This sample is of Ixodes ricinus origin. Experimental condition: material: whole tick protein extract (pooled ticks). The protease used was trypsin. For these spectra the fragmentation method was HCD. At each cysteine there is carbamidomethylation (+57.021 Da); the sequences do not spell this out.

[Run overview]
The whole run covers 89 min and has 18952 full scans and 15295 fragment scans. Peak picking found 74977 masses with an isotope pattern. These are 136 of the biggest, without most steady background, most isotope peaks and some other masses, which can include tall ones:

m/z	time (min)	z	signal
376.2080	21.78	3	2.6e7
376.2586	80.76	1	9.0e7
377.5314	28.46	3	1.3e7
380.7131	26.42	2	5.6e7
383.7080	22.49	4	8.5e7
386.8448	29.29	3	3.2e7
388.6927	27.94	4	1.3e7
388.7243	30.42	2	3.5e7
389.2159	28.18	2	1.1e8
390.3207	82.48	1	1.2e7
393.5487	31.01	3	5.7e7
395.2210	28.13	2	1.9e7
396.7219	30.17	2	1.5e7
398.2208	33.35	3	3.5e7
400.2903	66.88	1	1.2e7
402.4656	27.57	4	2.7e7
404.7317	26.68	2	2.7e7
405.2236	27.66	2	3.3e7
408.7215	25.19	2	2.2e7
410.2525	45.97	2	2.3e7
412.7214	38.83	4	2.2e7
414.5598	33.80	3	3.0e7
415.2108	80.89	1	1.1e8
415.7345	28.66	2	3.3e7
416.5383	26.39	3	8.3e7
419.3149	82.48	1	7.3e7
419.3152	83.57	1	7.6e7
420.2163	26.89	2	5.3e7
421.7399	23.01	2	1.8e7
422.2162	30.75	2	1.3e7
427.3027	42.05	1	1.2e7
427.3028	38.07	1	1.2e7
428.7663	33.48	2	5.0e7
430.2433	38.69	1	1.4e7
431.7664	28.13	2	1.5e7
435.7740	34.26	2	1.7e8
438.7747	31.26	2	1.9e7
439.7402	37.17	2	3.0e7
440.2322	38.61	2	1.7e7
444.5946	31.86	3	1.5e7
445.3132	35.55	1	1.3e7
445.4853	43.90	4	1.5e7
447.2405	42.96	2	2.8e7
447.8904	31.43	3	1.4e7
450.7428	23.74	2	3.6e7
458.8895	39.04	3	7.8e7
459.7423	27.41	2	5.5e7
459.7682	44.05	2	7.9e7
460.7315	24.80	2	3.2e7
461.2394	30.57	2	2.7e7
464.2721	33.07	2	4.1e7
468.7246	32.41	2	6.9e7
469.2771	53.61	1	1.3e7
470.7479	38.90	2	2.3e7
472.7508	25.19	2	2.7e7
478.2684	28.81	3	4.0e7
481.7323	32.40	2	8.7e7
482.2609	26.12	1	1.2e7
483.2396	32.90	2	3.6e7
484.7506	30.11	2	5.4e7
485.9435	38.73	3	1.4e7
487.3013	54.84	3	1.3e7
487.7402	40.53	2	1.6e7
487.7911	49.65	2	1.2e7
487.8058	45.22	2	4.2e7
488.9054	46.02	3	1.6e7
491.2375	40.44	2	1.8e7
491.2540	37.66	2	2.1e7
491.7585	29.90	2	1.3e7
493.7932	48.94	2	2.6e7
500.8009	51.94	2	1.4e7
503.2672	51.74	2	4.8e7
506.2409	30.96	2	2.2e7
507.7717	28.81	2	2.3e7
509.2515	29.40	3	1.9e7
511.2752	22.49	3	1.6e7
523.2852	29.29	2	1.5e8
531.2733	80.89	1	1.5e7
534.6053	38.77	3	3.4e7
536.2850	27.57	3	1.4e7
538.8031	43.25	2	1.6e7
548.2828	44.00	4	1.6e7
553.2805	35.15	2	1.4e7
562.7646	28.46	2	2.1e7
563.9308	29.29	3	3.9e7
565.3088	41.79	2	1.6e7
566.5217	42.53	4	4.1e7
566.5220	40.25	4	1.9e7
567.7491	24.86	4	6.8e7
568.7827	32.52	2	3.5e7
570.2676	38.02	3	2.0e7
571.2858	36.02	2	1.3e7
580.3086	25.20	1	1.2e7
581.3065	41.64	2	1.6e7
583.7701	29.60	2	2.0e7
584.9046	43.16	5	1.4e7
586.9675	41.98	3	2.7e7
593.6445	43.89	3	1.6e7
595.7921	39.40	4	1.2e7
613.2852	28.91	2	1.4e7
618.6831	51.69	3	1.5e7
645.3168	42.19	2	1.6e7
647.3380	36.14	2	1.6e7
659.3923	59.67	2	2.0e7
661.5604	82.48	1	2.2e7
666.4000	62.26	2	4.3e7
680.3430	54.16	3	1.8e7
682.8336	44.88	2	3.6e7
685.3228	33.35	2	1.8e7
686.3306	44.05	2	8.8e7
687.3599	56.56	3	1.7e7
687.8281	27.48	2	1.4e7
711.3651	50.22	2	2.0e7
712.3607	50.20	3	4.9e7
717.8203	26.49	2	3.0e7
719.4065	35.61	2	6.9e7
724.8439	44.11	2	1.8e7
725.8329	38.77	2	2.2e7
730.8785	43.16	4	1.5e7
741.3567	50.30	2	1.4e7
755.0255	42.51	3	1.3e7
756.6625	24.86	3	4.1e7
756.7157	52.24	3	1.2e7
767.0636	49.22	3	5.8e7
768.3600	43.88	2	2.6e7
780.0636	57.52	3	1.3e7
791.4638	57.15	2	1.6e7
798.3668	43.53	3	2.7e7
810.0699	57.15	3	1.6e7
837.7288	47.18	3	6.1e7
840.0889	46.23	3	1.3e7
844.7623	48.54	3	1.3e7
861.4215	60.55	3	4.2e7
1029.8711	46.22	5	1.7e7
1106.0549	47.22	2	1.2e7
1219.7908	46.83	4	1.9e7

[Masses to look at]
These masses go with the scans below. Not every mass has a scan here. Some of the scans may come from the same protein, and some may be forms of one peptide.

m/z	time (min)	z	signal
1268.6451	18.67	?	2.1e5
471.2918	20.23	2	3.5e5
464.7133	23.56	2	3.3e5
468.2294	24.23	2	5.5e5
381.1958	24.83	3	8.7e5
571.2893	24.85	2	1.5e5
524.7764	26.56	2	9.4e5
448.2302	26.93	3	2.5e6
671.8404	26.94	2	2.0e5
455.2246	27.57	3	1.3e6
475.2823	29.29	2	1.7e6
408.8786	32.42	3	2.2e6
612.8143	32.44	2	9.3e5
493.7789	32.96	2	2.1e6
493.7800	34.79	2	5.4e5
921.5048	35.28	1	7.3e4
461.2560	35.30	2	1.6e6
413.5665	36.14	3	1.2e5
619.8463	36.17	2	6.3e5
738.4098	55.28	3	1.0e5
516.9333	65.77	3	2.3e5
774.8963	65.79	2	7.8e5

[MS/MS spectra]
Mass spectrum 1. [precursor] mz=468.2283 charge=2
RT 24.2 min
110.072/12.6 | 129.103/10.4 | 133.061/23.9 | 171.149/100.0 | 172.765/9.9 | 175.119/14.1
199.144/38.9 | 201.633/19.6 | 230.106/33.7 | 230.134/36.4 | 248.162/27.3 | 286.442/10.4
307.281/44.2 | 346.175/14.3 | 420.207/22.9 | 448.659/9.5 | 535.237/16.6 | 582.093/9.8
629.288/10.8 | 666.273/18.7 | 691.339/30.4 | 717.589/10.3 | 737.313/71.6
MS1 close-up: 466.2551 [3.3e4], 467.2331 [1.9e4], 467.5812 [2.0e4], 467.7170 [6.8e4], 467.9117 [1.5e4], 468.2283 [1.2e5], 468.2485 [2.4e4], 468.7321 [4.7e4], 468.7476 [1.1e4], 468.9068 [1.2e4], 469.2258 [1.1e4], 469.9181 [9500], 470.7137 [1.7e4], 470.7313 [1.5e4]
Peptide matches:
- VVAMDGDTK (prob. 99%)
Ion assignments:
110.072/12.6 = ? | 129.103/10.4 = y1-H2O | 133.061/23.9 = ? | 171.149/100.0 = a2 | 172.765/9.9 = ? | 175.119/14.1 = ?
199.144/38.9 = b2 | 201.633/19.6 = ? | 230.106/33.7 = ? | 230.134/36.4 = ? | 248.162/27.3 = y2 | 286.442/10.4 = ?
307.281/44.2 = ? | 346.175/14.3 = ? | 420.207/22.9 = y4 | 448.659/9.5 = ? | 535.237/16.6 = y5 | 582.093/9.8 = ?
629.288/10.8 = ? | 666.273/18.7 = y6 | 691.339/30.4 = ? | 717.589/10.3 = ? | 737.313/71.6 = y7

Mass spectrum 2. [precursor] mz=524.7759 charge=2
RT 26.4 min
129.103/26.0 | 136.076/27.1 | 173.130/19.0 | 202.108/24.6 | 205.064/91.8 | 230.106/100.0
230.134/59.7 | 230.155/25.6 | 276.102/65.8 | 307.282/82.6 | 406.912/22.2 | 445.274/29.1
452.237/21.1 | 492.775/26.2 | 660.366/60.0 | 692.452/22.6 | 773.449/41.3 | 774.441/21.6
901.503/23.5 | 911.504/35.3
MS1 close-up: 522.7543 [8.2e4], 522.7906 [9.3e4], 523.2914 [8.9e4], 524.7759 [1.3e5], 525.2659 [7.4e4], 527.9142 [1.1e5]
Peptide matches:
- M(ox)GAISQANIK (prob. 99%)
Ion assignments:
129.103/26.0 = y1-H2O | 136.076/27.1 = ? | 173.130/19.0 = ? | 202.108/24.6 = ? | 205.064/91.8 = b2 | 230.106/100.0 = ?
230.134/59.7 = ? | 230.155/25.6 = ? | 276.102/65.8 = b3 | 307.282/82.6 = ? | 406.912/22.2 = ? | 445.274/29.1 = y4
452.237/21.1 = ? | 492.775/26.2 = parent-CH4SO^2+ | 660.366/60.0 = y6 | 692.452/22.6 = ? | 773.449/41.3 = y7 | 774.441/21.6 = ?
901.503/23.5 = y9 | 911.504/35.3 = ?

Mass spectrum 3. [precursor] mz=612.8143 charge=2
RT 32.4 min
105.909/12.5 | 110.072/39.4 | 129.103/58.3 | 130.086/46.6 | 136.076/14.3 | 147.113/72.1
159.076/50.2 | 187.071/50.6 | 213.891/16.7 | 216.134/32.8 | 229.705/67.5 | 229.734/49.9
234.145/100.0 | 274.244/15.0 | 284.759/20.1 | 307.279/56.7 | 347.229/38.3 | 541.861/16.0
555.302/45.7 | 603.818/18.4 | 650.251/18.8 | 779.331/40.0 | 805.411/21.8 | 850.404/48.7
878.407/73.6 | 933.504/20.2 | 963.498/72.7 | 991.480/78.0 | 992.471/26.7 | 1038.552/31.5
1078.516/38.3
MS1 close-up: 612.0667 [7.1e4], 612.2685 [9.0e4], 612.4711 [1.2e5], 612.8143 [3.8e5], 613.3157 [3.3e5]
Peptide matches:
- DASSDRFVLSK (prob. 98%)
Ion assignments:
105.909/12.5 = ? | 110.072/39.4 = ? | 129.103/58.3 = y1-H2O | 130.086/46.6 = y1-NH3 | 136.076/14.3 = ? | 147.113/72.1 = y1
159.076/50.2 = a2 | 187.071/50.6 = b2 | 213.891/16.7 = ? | 216.134/32.8 = y2-H2O | 229.705/67.5 = ? | 229.734/49.9 = ?
234.145/100.0 = y2 | 274.244/15.0 = ? | 284.759/20.1 = ? | 307.279/56.7 = ? | 347.229/38.3 = y3 | 541.861/16.0 = ?
555.302/45.7 = y10^2+ | 603.818/18.4 = ? | 650.251/18.8 = ? | 779.331/40.0 = b7 | 805.411/21.8 = ? | 850.404/48.7 = a8
878.407/73.6 = b8 | 933.504/20.2 = ? | 963.498/72.7 = ? | 991.480/78.0 = b9 | 992.471/26.7 = ? | 1038.552/31.5 = y9
1078.516/38.3 = b10

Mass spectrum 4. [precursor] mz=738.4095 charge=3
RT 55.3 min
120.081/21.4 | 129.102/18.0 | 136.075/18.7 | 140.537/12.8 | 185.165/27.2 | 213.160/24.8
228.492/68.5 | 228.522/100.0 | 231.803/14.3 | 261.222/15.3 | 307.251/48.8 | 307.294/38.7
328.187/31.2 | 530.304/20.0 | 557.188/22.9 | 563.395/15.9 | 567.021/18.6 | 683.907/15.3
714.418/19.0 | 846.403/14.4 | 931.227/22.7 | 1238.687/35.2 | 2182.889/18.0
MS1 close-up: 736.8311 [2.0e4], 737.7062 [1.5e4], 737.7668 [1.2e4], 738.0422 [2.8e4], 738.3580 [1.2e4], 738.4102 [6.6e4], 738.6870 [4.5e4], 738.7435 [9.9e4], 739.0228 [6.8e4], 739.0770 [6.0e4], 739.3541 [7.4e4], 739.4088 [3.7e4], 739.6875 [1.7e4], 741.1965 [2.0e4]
Peptide matches:
- VLDLFCVKPIDQAAIVANAR (prob. 90%)
Ion assignments:
120.081/21.4 = imm. F | 129.102/18.0 = ? | 136.075/18.7 = ? | 140.537/12.8 = ? | 185.165/27.2 = a2 | 213.160/24.8 = b2
228.492/68.5 = ? | 228.522/100.0 = ? | 231.803/14.3 = ? | 261.222/15.3 = ? | 307.251/48.8 = ? | 307.294/38.7 = ?
328.187/31.2 = b3 | 530.304/20.0 = y5 | 557.188/22.9 = ? | 563.395/15.9 = ? | 567.021/18.6 = ? | 683.907/15.3 = ?
714.418/19.0 = y7 | 846.403/14.4 = ? | 931.227/22.7 = ? | 1238.687/35.2 = y12 | 2182.889/18.0 = ?

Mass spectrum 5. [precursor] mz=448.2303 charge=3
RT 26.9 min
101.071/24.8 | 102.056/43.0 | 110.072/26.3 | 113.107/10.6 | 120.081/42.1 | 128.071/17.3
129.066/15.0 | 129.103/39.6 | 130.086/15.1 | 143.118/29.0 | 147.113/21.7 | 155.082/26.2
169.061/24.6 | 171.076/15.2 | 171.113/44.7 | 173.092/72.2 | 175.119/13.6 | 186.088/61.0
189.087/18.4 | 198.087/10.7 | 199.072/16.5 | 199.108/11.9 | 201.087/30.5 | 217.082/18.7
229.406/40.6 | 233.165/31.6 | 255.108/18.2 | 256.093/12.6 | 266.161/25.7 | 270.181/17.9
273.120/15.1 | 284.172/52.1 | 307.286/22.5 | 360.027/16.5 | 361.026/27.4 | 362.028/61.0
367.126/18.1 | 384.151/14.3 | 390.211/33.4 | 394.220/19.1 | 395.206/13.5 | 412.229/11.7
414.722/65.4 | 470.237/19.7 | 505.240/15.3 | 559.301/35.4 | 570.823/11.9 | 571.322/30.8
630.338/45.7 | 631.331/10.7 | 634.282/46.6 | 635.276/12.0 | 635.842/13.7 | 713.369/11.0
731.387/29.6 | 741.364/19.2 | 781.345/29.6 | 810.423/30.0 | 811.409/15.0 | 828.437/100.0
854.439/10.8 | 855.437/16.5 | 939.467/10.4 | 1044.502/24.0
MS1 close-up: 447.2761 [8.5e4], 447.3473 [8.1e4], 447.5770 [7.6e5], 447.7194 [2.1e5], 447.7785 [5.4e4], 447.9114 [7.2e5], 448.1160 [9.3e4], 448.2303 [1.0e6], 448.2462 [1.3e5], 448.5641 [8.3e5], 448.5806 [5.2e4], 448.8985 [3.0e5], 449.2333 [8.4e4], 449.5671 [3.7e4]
Peptide matches:
- LGQSEPTAFQHK (prob. 99%)
Ion assignments:
101.071/24.8 = imm. Q | 102.056/43.0 = imm. E | 110.072/26.3 = imm. H | 113.107/10.6 = ? | 120.081/42.1 = imm. F | 128.071/17.3 = ?
129.066/15.0 = ? | 129.103/39.6 = y1-H2O | 130.086/15.1 = y1-NH3 | 143.118/29.0 = a2 | 147.113/21.7 = y1 | 155.082/26.2 = ?
169.061/24.6 = ? | 171.076/15.2 = ? | 171.113/44.7 = b2 | 173.092/72.2 = ? | 175.119/13.6 = ? | 186.088/61.0 = ?
189.087/18.4 = ? | 198.087/10.7 = ? | 199.072/16.5 = ? | 199.108/11.9 = ? | 201.087/30.5 = ? | 217.082/18.7 = ?
229.406/40.6 = ? | 233.165/31.6 = ? | 255.108/18.2 = internal GQS-H2O | 256.093/12.6 = ? | 266.161/25.7 = y2-H2O | 270.181/17.9 = ?
273.120/15.1 = internal GQS | 284.172/52.1 = y2 | 307.286/22.5 = ? | 360.027/16.5 = ? | 361.026/27.4 = ? | 362.028/61.0 = ?
367.126/18.1 = ? | 384.151/14.3 = ? | 390.211/33.4 = ? | 394.220/19.1 = y3-H2O | 395.206/13.5 = y3-NH3 | 412.229/11.7 = y3
414.722/65.4 = y7^2+ | 470.237/19.7 = y8-H2O^2+ | 505.240/15.3 = ? | 559.301/35.4 = y4 | 570.823/11.9 = ? | 571.322/30.8 = ?
630.338/45.7 = y5 | 631.331/10.7 = ? | 634.282/46.6 = ? | 635.276/12.0 = ? | 635.842/13.7 = ? | 713.369/11.0 = y6-H2O
731.387/29.6 = y6 | 741.364/19.2 = ? | 781.345/29.6 = ? | 810.423/30.0 = y7-H2O | 811.409/15.0 = y7-NH3 | 828.437/100.0 = y7
854.439/10.8 = ? | 855.437/16.5 = ? | 939.467/10.4 = y8-H2O | 1044.502/24.0 = y9

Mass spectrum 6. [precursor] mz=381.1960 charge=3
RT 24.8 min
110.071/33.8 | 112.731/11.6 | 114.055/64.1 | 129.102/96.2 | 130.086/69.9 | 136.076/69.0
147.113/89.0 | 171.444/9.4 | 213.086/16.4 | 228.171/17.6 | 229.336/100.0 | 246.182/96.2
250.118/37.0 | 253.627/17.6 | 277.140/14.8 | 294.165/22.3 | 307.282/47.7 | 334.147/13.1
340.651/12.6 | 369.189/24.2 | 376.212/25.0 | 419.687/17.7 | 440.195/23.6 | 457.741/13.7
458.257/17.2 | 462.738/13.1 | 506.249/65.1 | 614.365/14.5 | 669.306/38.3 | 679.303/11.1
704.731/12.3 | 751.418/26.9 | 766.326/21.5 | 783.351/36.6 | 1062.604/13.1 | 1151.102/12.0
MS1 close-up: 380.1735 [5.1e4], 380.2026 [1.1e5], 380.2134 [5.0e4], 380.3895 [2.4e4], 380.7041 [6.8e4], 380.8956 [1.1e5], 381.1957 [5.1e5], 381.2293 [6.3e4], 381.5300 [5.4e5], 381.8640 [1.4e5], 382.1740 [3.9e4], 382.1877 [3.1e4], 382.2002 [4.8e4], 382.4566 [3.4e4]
Peptide matches:
- (ac)-ANYHRPDVK (prob. 98%)
Ion assignments:
110.071/33.8 = imm. H | 112.731/11.6 = ? | 114.055/64.1 = b1 | 129.102/96.2 = y1-H2O | 130.086/69.9 = y1-NH3 | 136.076/69.0 = imm. Y
147.113/89.0 = y1 | 171.444/9.4 = ? | 213.086/16.4 = internal PD | 228.171/17.6 = y2-H2O | 229.336/100.0 = ? | 246.182/96.2 = y2
250.118/37.0 = ? | 253.627/17.6 = ? | 277.140/14.8 = ? | 294.165/22.3 = internal HR | 307.282/47.7 = ? | 334.147/13.1 = b5-NH3^2+
340.651/12.6 = ? | 369.189/24.2 = internal RPD | 376.212/25.0 = y6^2+ | 419.687/17.7 = ? | 440.195/23.6 = b7-NH3^2+ | 457.741/13.7 = y7^2+
458.257/17.2 = y4 | 462.738/13.1 = ? | 506.249/65.1 = y8-NH3^2+ | 614.365/14.5 = y5 | 669.306/38.3 = ? | 679.303/11.1 = ?
704.731/12.3 = ? | 751.418/26.9 = y6 | 766.326/21.5 = ? | 783.351/36.6 = ? | 1062.604/13.1 = ? | 1151.102/12.0 = ?

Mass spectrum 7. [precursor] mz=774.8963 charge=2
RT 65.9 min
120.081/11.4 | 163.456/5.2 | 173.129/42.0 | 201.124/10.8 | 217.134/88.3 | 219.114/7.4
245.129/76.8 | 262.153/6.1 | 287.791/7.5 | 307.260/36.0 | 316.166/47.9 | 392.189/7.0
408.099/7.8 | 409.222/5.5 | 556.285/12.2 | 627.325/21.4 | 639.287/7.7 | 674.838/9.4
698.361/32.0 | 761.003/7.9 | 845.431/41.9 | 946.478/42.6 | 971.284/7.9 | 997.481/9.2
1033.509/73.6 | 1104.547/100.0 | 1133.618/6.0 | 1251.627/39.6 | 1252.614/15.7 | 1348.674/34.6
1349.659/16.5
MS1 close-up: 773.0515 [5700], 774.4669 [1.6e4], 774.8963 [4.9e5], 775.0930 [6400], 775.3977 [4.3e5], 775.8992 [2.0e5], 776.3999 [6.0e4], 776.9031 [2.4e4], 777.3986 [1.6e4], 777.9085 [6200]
Peptide matches:
- TVPFASTFAAFFSR (prob. 99%)
Ion assignments:
120.081/11.4 = imm. F | 163.456/5.2 = ? | 173.129/42.0 = a2 | 201.124/10.8 = b2 | 217.134/88.3 = ? | 219.114/7.4 = internal FA
245.129/76.8 = y2-NH3 | 262.153/6.1 = y2 | 287.791/7.5 = ? | 307.260/36.0 = ? | 316.166/47.9 = internal PFA | 392.189/7.0 = y3-NH3
408.099/7.8 = ? | 409.222/5.5 = y3 | 556.285/12.2 = y4 | 627.325/21.4 = y5 | 639.287/7.7 = ? | 674.838/9.4 = y12^2+
698.361/32.0 = y6 | 761.003/7.9 = ? | 845.431/41.9 = y7 | 946.478/42.6 = y8 | 971.284/7.9 = ? | 997.481/9.2 = ?
1033.509/73.6 = y9 | 1104.547/100.0 = y10 | 1133.618/6.0 = ? | 1251.627/39.6 = y11 | 1252.614/15.7 = ? | 1348.674/34.6 = y12
1349.659/16.5 = ?

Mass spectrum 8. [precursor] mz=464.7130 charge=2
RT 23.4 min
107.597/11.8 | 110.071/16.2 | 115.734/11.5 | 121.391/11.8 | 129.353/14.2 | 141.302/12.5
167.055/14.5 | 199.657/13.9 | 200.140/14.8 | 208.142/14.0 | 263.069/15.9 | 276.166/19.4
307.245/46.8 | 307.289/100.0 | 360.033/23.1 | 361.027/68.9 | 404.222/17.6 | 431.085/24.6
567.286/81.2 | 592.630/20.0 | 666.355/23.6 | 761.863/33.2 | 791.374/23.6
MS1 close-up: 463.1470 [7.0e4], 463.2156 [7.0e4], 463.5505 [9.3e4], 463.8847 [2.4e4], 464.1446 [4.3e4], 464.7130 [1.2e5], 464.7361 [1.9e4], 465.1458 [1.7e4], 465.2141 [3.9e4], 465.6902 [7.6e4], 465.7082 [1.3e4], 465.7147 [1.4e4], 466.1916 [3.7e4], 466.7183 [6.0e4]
Peptide matches:
- M(ox)DVYQTR (prob. 99%)
Ion assignments:
107.597/11.8 = ? | 110.071/16.2 = ? | 115.734/11.5 = ? | 121.391/11.8 = ? | 129.353/14.2 = ? | 141.302/12.5 = ?
167.055/14.5 = ? | 199.657/13.9 = ? | 200.140/14.8 = ? | 208.142/14.0 = ? | 263.069/15.9 = b2 | 276.166/19.4 = y2
307.245/46.8 = ? | 307.289/100.0 = ? | 360.033/23.1 = ? | 361.027/68.9 = ? | 404.222/17.6 = y3 | 431.085/24.6 = ?
567.286/81.2 = y4 | 592.630/20.0 = ? | 666.355/23.6 = y5 | 761.863/33.2 = ? | 791.374/23.6 = ?

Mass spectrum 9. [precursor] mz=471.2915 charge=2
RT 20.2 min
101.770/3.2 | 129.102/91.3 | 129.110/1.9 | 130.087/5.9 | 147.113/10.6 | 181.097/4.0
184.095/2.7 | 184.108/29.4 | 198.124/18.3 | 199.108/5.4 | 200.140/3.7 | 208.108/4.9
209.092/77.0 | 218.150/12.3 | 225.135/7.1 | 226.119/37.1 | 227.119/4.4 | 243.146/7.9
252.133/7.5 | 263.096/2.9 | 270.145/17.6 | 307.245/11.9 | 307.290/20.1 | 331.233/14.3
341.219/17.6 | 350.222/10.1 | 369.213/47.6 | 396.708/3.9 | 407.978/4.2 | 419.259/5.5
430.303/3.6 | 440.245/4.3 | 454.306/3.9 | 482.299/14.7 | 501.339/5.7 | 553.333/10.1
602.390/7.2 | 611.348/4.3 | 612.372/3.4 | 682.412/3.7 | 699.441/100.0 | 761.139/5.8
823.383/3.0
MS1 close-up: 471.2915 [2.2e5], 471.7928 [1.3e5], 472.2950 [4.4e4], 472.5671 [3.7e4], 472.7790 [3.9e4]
Peptide matches:
- NKPTAVIAK (prob. 99%)
Ion assignments:
101.770/3.2 = ? | 129.102/91.3 = y1-H2O | 129.110/1.9 = ? | 130.087/5.9 = y1-NH3 | 147.113/10.6 = y1 | 181.097/4.0 = ?
184.095/2.7 = ? | 184.108/29.4 = ? | 198.124/18.3 = ? | 199.108/5.4 = ? | 200.140/3.7 = y2-H2O | 208.108/4.9 = ?
209.092/77.0 = ? | 218.150/12.3 = y2 | 225.135/7.1 = b2-H2O | 226.119/37.1 = b2-NH3 | 227.119/4.4 = b2-NH3 isotope | 243.146/7.9 = b2
252.133/7.5 = internal PTA-H2O | 263.096/2.9 = ? | 270.145/17.6 = internal PTA | 307.245/11.9 = ? | 307.290/20.1 = ? | 331.233/14.3 = y3
341.219/17.6 = y7-H2O^2+ | 350.222/10.1 = y7^2+ | 369.213/47.6 = internal PTAV | 396.708/3.9 = ? | 407.978/4.2 = ? | 419.259/5.5 = ?
430.303/3.6 = y4 | 440.245/4.3 = ? | 454.306/3.9 = ? | 482.299/14.7 = internal PTAVI | 501.339/5.7 = y5 | 553.333/10.1 = internal PTAVIA
602.390/7.2 = y6 | 611.348/4.3 = b6 | 612.372/3.4 = ? | 682.412/3.7 = y7-NH3 | 699.441/100.0 = y7 | 761.139/5.8 = ?
823.383/3.0 = ?

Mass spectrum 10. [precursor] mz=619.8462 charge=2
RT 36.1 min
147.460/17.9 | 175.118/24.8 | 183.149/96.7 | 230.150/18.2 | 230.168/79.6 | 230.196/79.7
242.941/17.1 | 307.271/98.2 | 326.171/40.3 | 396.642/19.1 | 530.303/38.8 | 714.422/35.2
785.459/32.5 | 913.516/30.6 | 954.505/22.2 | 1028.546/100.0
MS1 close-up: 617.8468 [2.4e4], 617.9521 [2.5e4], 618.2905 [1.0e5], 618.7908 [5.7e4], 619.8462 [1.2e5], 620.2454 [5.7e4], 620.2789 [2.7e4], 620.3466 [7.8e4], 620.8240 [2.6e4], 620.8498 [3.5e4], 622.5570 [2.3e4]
Peptide matches:
- PIDQAAIVANAR (prob. 99%)
Ion assignments:
147.460/17.9 = ? | 175.118/24.8 = y1 | 183.149/96.7 = a2 | 230.150/18.2 = ? | 230.168/79.6 = ? | 230.196/79.7 = ?
242.941/17.1 = ? | 307.271/98.2 = ? | 326.171/40.3 = b3 | 396.642/19.1 = ? | 530.303/38.8 = y5 | 714.422/35.2 = y7
785.459/32.5 = y8 | 913.516/30.6 = y9 | 954.505/22.2 = ? | 1028.546/100.0 = y10

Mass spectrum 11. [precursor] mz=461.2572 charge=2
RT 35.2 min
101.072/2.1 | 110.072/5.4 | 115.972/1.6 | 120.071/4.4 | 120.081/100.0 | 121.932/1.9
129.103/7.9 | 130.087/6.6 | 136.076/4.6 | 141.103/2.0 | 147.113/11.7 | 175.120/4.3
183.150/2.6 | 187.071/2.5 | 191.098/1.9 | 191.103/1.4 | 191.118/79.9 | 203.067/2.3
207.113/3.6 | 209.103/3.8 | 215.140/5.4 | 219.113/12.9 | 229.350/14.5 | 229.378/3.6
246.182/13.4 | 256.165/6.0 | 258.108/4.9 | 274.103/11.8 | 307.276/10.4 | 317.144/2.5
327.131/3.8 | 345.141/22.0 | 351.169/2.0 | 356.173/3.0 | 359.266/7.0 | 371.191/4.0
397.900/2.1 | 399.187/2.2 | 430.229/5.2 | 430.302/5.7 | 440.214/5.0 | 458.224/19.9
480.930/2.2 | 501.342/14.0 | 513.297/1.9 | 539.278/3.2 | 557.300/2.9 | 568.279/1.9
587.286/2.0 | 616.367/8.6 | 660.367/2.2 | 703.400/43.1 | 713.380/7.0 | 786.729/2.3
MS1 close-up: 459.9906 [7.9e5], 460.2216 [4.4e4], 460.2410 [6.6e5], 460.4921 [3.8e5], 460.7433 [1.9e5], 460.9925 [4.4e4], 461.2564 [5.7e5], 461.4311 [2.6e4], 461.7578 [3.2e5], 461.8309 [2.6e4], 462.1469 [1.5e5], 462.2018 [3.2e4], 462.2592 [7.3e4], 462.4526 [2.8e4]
Peptide matches:
- AFSDAALVK (prob. 98%)
Ion assignments:
101.072/2.1 = ? | 110.072/5.4 = ? | 115.972/1.6 = ? | 120.071/4.4 = ? | 120.081/100.0 = imm. F | 121.932/1.9 = ?
129.103/7.9 = y1-H2O | 130.087/6.6 = y1-NH3 | 136.076/4.6 = ? | 141.103/2.0 = ? | 147.113/11.7 = y1 | 175.120/4.3 = ?
183.150/2.6 = ? | 187.071/2.5 = internal DA | 191.098/1.9 = ? | 191.103/1.4 = ? | 191.118/79.9 = a2 | 203.067/2.3 = internal SD
207.113/3.6 = ? | 209.103/3.8 = ? | 215.140/5.4 = ? | 219.113/12.9 = b2 | 229.350/14.5 = ? | 229.378/3.6 = ?
246.182/13.4 = y2 | 256.165/6.0 = internal AAL | 258.108/4.9 = internal DAA | 274.103/11.8 = internal SDA | 307.276/10.4 = ? | 317.144/2.5 = ?
327.131/3.8 = ? | 345.141/22.0 = internal SDAA | 351.169/2.0 = ? | 356.173/3.0 = ? | 359.266/7.0 = y3 | 371.191/4.0 = internal DAAL
397.900/2.1 = ? | 399.187/2.2 = ? | 430.229/5.2 = ? | 430.302/5.7 = y4 | 440.214/5.0 = ? | 458.224/19.9 = ?
480.930/2.2 = ? | 501.342/14.0 = y5 | 513.297/1.9 = ? | 539.278/3.2 = ? | 557.300/2.9 = ? | 568.279/1.9 = ?
587.286/2.0 = ? | 616.367/8.6 = y6 | 660.367/2.2 = ? | 703.400/43.1 = y7 | 713.380/7.0 = ? | 786.729/2.3 = ?

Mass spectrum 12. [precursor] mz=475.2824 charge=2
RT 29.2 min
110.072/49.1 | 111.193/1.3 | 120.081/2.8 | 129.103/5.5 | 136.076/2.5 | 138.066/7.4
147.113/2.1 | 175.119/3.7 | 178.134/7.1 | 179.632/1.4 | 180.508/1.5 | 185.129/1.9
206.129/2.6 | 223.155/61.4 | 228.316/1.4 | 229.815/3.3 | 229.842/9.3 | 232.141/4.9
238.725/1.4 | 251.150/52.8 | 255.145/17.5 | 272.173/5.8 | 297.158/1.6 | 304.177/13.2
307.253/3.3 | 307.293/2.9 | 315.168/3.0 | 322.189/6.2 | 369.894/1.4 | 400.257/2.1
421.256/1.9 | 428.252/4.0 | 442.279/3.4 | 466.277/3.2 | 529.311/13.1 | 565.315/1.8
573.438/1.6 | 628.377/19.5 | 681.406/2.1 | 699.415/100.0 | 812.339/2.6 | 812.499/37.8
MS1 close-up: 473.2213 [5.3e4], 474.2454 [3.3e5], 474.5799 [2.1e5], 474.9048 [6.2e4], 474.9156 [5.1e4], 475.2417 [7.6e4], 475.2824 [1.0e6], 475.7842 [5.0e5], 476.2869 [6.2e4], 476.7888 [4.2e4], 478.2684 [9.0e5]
Peptide matches:
- HLAVSGIPR (prob. 99%)
Ion assignments:
110.072/49.1 = imm. H | 111.193/1.3 = ? | 120.081/2.8 = ? | 129.103/5.5 = ? | 136.076/2.5 = ? | 138.066/7.4 = ?
147.113/2.1 = ? | 175.119/3.7 = y1 | 178.134/7.1 = ? | 179.632/1.4 = ? | 180.508/1.5 = ? | 185.129/1.9 = internal LA
206.129/2.6 = ? | 223.155/61.4 = a2 | 228.316/1.4 = ? | 229.815/3.3 = ? | 229.842/9.3 = ? | 232.141/4.9 = ?
238.725/1.4 = ? | 251.150/52.8 = b2 | 255.145/17.5 = y2-NH3 | 272.173/5.8 = y2 | 297.158/1.6 = ? | 304.177/13.2 = b3-H2O
307.253/3.3 = ? | 307.293/2.9 = ? | 315.168/3.0 = internal AVSG | 322.189/6.2 = b3 | 369.894/1.4 = ? | 400.257/2.1 = ?
421.256/1.9 = b4 | 428.252/4.0 = ? | 442.279/3.4 = y4 | 466.277/3.2 = parent-H2O^2+ | 529.311/13.1 = y5 | 565.315/1.8 = b6
573.438/1.6 = ? | 628.377/19.5 = y6 | 681.406/2.1 = y7-H2O | 699.415/100.0 = y7 | 812.339/2.6 = ? | 812.499/37.8 = y8

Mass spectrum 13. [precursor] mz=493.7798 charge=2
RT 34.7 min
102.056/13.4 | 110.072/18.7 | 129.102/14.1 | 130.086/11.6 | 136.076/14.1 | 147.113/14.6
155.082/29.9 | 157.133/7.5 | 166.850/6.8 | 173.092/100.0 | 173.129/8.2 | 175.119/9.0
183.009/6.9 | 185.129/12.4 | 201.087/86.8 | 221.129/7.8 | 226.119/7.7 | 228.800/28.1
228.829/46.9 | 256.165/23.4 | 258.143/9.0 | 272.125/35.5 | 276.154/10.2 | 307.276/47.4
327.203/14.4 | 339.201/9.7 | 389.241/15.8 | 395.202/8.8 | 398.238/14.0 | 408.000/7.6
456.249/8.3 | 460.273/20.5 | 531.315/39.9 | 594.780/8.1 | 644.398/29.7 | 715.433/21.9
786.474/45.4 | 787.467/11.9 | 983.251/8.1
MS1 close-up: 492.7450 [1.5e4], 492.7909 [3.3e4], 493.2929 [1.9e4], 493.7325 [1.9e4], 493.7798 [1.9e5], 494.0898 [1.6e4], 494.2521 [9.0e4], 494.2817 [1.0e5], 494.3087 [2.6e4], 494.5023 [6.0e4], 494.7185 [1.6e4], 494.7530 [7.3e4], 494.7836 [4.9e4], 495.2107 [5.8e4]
Peptide matches:
- AEAAIAALEK (prob. 50%)
- AEAAIAAIEK (prob. 50%)
I/L variants: identical fragment masses.
Ion assignments (first sequence):
102.056/13.4 = imm. E | 110.072/18.7 = ? | 129.102/14.1 = y1-H2O | 130.086/11.6 = y1-NH3 | 136.076/14.1 = ? | 147.113/14.6 = y1
155.082/29.9 = ? | 157.133/7.5 = internal AI-CO | 166.850/6.8 = ? | 173.092/100.0 = a2 | 173.129/8.2 = ? | 175.119/9.0 = ?
183.009/6.9 = ? | 185.129/12.4 = internal AI | 201.087/86.8 = b2 | 221.129/7.8 = ? | 226.119/7.7 = ? | 228.800/28.1 = ?
228.829/46.9 = ? | 256.165/23.4 = internal AAI | 258.143/9.0 = y2-H2O | 272.125/35.5 = b3 | 276.154/10.2 = y2 | 307.276/47.4 = ?
327.203/14.4 = internal AAIA | 339.201/9.7 = ? | 389.241/15.8 = y3 | 395.202/8.8 = ? | 398.238/14.0 = ? | 408.000/7.6 = ?
456.249/8.3 = b5 | 460.273/20.5 = y4 | 531.315/39.9 = y5 | 594.780/8.1 = ? | 644.398/29.7 = y6 | 715.433/21.9 = y7
786.474/45.4 = y8 | 787.467/11.9 = ? | 983.251/8.1 = ?

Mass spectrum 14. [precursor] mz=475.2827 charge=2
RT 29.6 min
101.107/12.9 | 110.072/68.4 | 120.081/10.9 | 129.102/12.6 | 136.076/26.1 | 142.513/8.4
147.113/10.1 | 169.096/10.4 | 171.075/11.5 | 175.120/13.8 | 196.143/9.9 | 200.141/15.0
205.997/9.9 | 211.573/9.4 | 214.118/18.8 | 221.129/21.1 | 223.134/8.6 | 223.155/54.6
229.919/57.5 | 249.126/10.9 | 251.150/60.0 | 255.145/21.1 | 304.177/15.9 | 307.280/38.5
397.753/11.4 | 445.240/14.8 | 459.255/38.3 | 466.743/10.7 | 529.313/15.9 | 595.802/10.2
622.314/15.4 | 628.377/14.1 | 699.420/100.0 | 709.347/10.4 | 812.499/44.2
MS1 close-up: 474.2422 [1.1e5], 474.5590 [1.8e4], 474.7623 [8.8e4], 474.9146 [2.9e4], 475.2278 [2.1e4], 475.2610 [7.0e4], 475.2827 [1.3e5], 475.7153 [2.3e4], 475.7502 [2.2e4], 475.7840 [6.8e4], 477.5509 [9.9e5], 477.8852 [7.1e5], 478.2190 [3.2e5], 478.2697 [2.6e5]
The same precursor as scan 12 and at about the same time. The peaks in common include scan 12's b2, y1, y5, y6, y7 and y8.
Peptide matches:
- HLAVSGIPR (prob. 99%)
Ion assignments:
101.107/12.9 = ? | 110.072/68.4 = imm. H | 120.081/10.9 = ? | 129.102/12.6 = ? | 136.076/26.1 = ? | 142.513/8.4 = ?
147.113/10.1 = ? | 169.096/10.4 = ? | 171.075/11.5 = ? | 175.120/13.8 = y1 | 196.143/9.9 = ? | 200.141/15.0 = ?
205.997/9.9 = ? | 211.573/9.4 = ? | 214.118/18.8 = ? | 221.129/21.1 = ? | 223.134/8.6 = ? | 223.155/54.6 = a2
229.919/57.5 = ? | 249.126/10.9 = ? | 251.150/60.0 = b2 | 255.145/21.1 = y2-NH3 | 304.177/15.9 = b3-H2O | 307.280/38.5 = ?
397.753/11.4 = y8-H2O^2+ | 445.240/14.8 = ? | 459.255/38.3 = ? | 466.743/10.7 = ? | 529.313/15.9 = y5 | 595.802/10.2 = ?
622.314/15.4 = ? | 628.377/14.1 = y6 | 699.420/100.0 = y7 | 709.347/10.4 = ? | 812.499/44.2 = y8

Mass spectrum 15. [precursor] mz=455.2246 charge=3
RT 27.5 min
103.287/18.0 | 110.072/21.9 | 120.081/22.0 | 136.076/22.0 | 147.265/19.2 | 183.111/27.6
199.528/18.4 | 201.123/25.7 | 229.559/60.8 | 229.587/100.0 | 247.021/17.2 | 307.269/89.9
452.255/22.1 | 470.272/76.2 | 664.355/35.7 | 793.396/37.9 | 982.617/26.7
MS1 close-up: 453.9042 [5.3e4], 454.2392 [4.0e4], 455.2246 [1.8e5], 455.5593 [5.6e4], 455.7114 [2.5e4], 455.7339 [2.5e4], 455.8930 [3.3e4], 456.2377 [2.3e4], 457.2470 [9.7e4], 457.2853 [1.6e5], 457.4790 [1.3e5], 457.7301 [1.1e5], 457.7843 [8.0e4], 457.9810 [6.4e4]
Peptide matches:
- IDNDLEGHPTPR (prob. 90%)
Ion assignments:
103.287/18.0 = ? | 110.072/21.9 = imm. H | 120.081/22.0 = ? | 136.076/22.0 = ? | 147.265/19.2 = ? | 183.111/27.6 = ?
199.528/18.4 = ? | 201.123/25.7 = a2 | 229.559/60.8 = ? | 229.587/100.0 = ? | 247.021/17.2 = ? | 307.269/89.9 = ?
452.255/22.1 = y4-H2O | 470.272/76.2 = y4 | 664.355/35.7 = y6 | 793.396/37.9 = y7 | 982.617/26.7 = ?

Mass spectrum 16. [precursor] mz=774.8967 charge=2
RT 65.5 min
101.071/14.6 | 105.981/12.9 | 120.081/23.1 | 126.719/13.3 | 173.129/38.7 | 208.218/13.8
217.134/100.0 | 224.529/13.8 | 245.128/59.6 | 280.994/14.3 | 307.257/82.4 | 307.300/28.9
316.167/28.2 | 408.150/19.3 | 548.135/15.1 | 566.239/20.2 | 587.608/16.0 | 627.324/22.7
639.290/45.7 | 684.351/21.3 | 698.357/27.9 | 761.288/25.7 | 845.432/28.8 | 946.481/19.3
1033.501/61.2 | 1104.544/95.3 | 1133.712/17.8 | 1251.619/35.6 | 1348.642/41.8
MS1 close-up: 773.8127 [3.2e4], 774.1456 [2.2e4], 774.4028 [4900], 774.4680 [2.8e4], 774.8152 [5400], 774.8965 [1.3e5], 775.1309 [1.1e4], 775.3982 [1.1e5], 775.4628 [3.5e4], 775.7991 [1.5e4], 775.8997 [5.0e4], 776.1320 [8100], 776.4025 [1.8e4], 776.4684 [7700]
The same precursor as scan 7 and at about the same time. Shared peaks include scan 7's y5, y6, y7, y8, y9, y10 and y11.
Peptide matches:
- TVPFASTFAAFFSR (prob. 99%)
Ion assignments:
101.071/14.6 = ? | 105.981/12.9 = ? | 120.081/23.1 = imm. F | 126.719/13.3 = ? | 173.129/38.7 = a2 | 208.218/13.8 = ?
217.134/100.0 = ? | 224.529/13.8 = ? | 245.128/59.6 = y2-NH3 | 280.994/14.3 = ? | 307.257/82.4 = ? | 307.300/28.9 = ?
316.167/28.2 = internal PFA | 408.150/19.3 = ? | 548.135/15.1 = ? | 566.239/20.2 = ? | 587.608/16.0 = ? | 627.324/22.7 = y5
639.290/45.7 = ? | 684.351/21.3 = ? | 698.357/27.9 = y6 | 761.288/25.7 = ? | 845.432/28.8 = y7 | 946.481/19.3 = y8
1033.501/61.2 = y9 | 1104.544/95.3 = y10 | 1133.712/17.8 = ? | 1251.619/35.6 = y11 | 1348.642/41.8 = y12

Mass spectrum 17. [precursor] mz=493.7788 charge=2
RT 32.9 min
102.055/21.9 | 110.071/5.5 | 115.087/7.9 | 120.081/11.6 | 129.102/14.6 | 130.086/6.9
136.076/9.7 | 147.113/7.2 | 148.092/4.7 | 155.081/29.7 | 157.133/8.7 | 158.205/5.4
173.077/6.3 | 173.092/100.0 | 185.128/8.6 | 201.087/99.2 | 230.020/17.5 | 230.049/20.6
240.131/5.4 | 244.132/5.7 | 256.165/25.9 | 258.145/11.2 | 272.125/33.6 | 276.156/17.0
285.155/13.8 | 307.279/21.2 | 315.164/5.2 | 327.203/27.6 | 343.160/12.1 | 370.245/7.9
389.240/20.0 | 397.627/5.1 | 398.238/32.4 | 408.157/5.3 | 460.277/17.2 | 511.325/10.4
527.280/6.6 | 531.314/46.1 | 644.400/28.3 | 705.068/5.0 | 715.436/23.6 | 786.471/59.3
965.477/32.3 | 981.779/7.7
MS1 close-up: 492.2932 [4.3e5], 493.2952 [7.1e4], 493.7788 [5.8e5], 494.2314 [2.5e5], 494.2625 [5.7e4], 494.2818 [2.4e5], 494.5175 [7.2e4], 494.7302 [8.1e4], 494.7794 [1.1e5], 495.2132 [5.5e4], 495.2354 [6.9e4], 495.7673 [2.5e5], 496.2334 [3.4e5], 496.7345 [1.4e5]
Peptide matches:
- AEAAIAALEK (prob. 50%)
- AEAAIAAIEK (prob. 50%)
I/L variants: identical fragment masses.
Ion assignments (first sequence):
102.055/21.9 = imm. E | 110.071/5.5 = ? | 115.087/7.9 = ? | 120.081/11.6 = ? | 129.102/14.6 = y1-H2O | 130.086/6.9 = y1-NH3
136.076/9.7 = ? | 147.113/7.2 = y1 | 148.092/4.7 = ? | 155.081/29.7 = ? | 157.133/8.7 = internal AI-CO | 158.205/5.4 = ?
173.077/6.3 = ? | 173.092/100.0 = a2 | 185.128/8.6 = internal AI | 201.087/99.2 = b2 | 230.020/17.5 = ? | 230.049/20.6 = ?
240.131/5.4 = ? | 244.132/5.7 = a3 | 256.165/25.9 = internal AAI | 258.145/11.2 = y2-H2O | 272.125/33.6 = b3 | 276.156/17.0 = y2
285.155/13.8 = ? | 307.279/21.2 = ? | 315.164/5.2 = a4 | 327.203/27.6 = internal AAIA | 343.160/12.1 = b4 | 370.245/7.9 = ?
389.240/20.0 = y3 | 397.627/5.1 = ? | 398.238/32.4 = ? | 408.157/5.3 = ? | 460.277/17.2 = y4 | 511.325/10.4 = ?
527.280/6.6 = b6 | 531.314/46.1 = y5 | 644.400/28.3 = y6 | 705.068/5.0 = ? | 715.436/23.6 = y7 | 786.471/59.3 = y8
965.477/32.3 = ? | 981.779/7.7 = ?

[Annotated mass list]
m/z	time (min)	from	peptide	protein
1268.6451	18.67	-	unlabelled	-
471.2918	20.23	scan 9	NKPTAVIAK	Transketolase (A0A131Y234)
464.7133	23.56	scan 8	M(ox)DVYQTR	Transketolase (A0A131Y234)
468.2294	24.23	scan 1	VVAMDGDTK	Transketolase (A0A131Y234)
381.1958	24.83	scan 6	(ac)-ANYHRPDVK	Transketolase (A0A131Y234)
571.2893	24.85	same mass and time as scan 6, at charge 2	(ac)-ANYHRPDVK	Transketolase (A0A131Y234)
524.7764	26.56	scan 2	M(ox)GAISQANIK	Transketolase (A0A131Y234)
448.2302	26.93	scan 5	LGQSEPTAFQHK	Transketolase (A0A131Y234)
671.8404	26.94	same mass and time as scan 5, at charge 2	LGQSEPTAFQHK	Transketolase (A0A131Y234)
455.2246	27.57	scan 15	IDNDLEGHPTPR	Transketolase (A0A131Y234)
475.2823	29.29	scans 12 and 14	HLAVSGIPR	Transketolase (A0A131Y234)
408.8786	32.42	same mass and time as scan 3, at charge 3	DASSDRFVLSK	Transketolase (A0A131Y234)
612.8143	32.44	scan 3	DASSDRFVLSK	Transketolase (A0A131Y234)
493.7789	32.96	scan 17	AEAAIAALEK (I or L uncertain)	Transketolase (A0A131Y234)
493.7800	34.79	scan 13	AEAAIAALEK (I or L uncertain)	Transketolase (A0A131Y234)
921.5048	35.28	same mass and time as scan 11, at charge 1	AFSDAALVK	Transketolase (A0A131Y234)
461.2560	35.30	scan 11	AFSDAALVK	Transketolase (A0A131Y234)
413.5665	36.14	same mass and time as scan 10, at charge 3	PIDQAAIVANAR	Transketolase (A0A131Y234)
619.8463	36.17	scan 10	PIDQAAIVANAR	Transketolase (A0A131Y234)
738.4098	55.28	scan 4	VLDLFCVKPIDQAAIVANAR	Transketolase (A0A131Y234)
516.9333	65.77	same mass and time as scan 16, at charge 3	TVPFASTFAAFFSR	Transketolase (A0A131Y234)
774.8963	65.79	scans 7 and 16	TVPFASTFAAFFSR	Transketolase (A0A131Y234)

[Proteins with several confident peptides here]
- Scans 1, 2, 3, 4, 5, 6, 7, 8, 9, 10, 11, 12, 13, 14, 15, 16 and 17: 14 peptides of Transketolase (A0A131Y234). These scans cover residues 2-10, 65-75, 103-114, 187-205, 227-244, 269-278, 339-347, 386-399, 406-415, 535-554 and 590-598 of its 626 residues.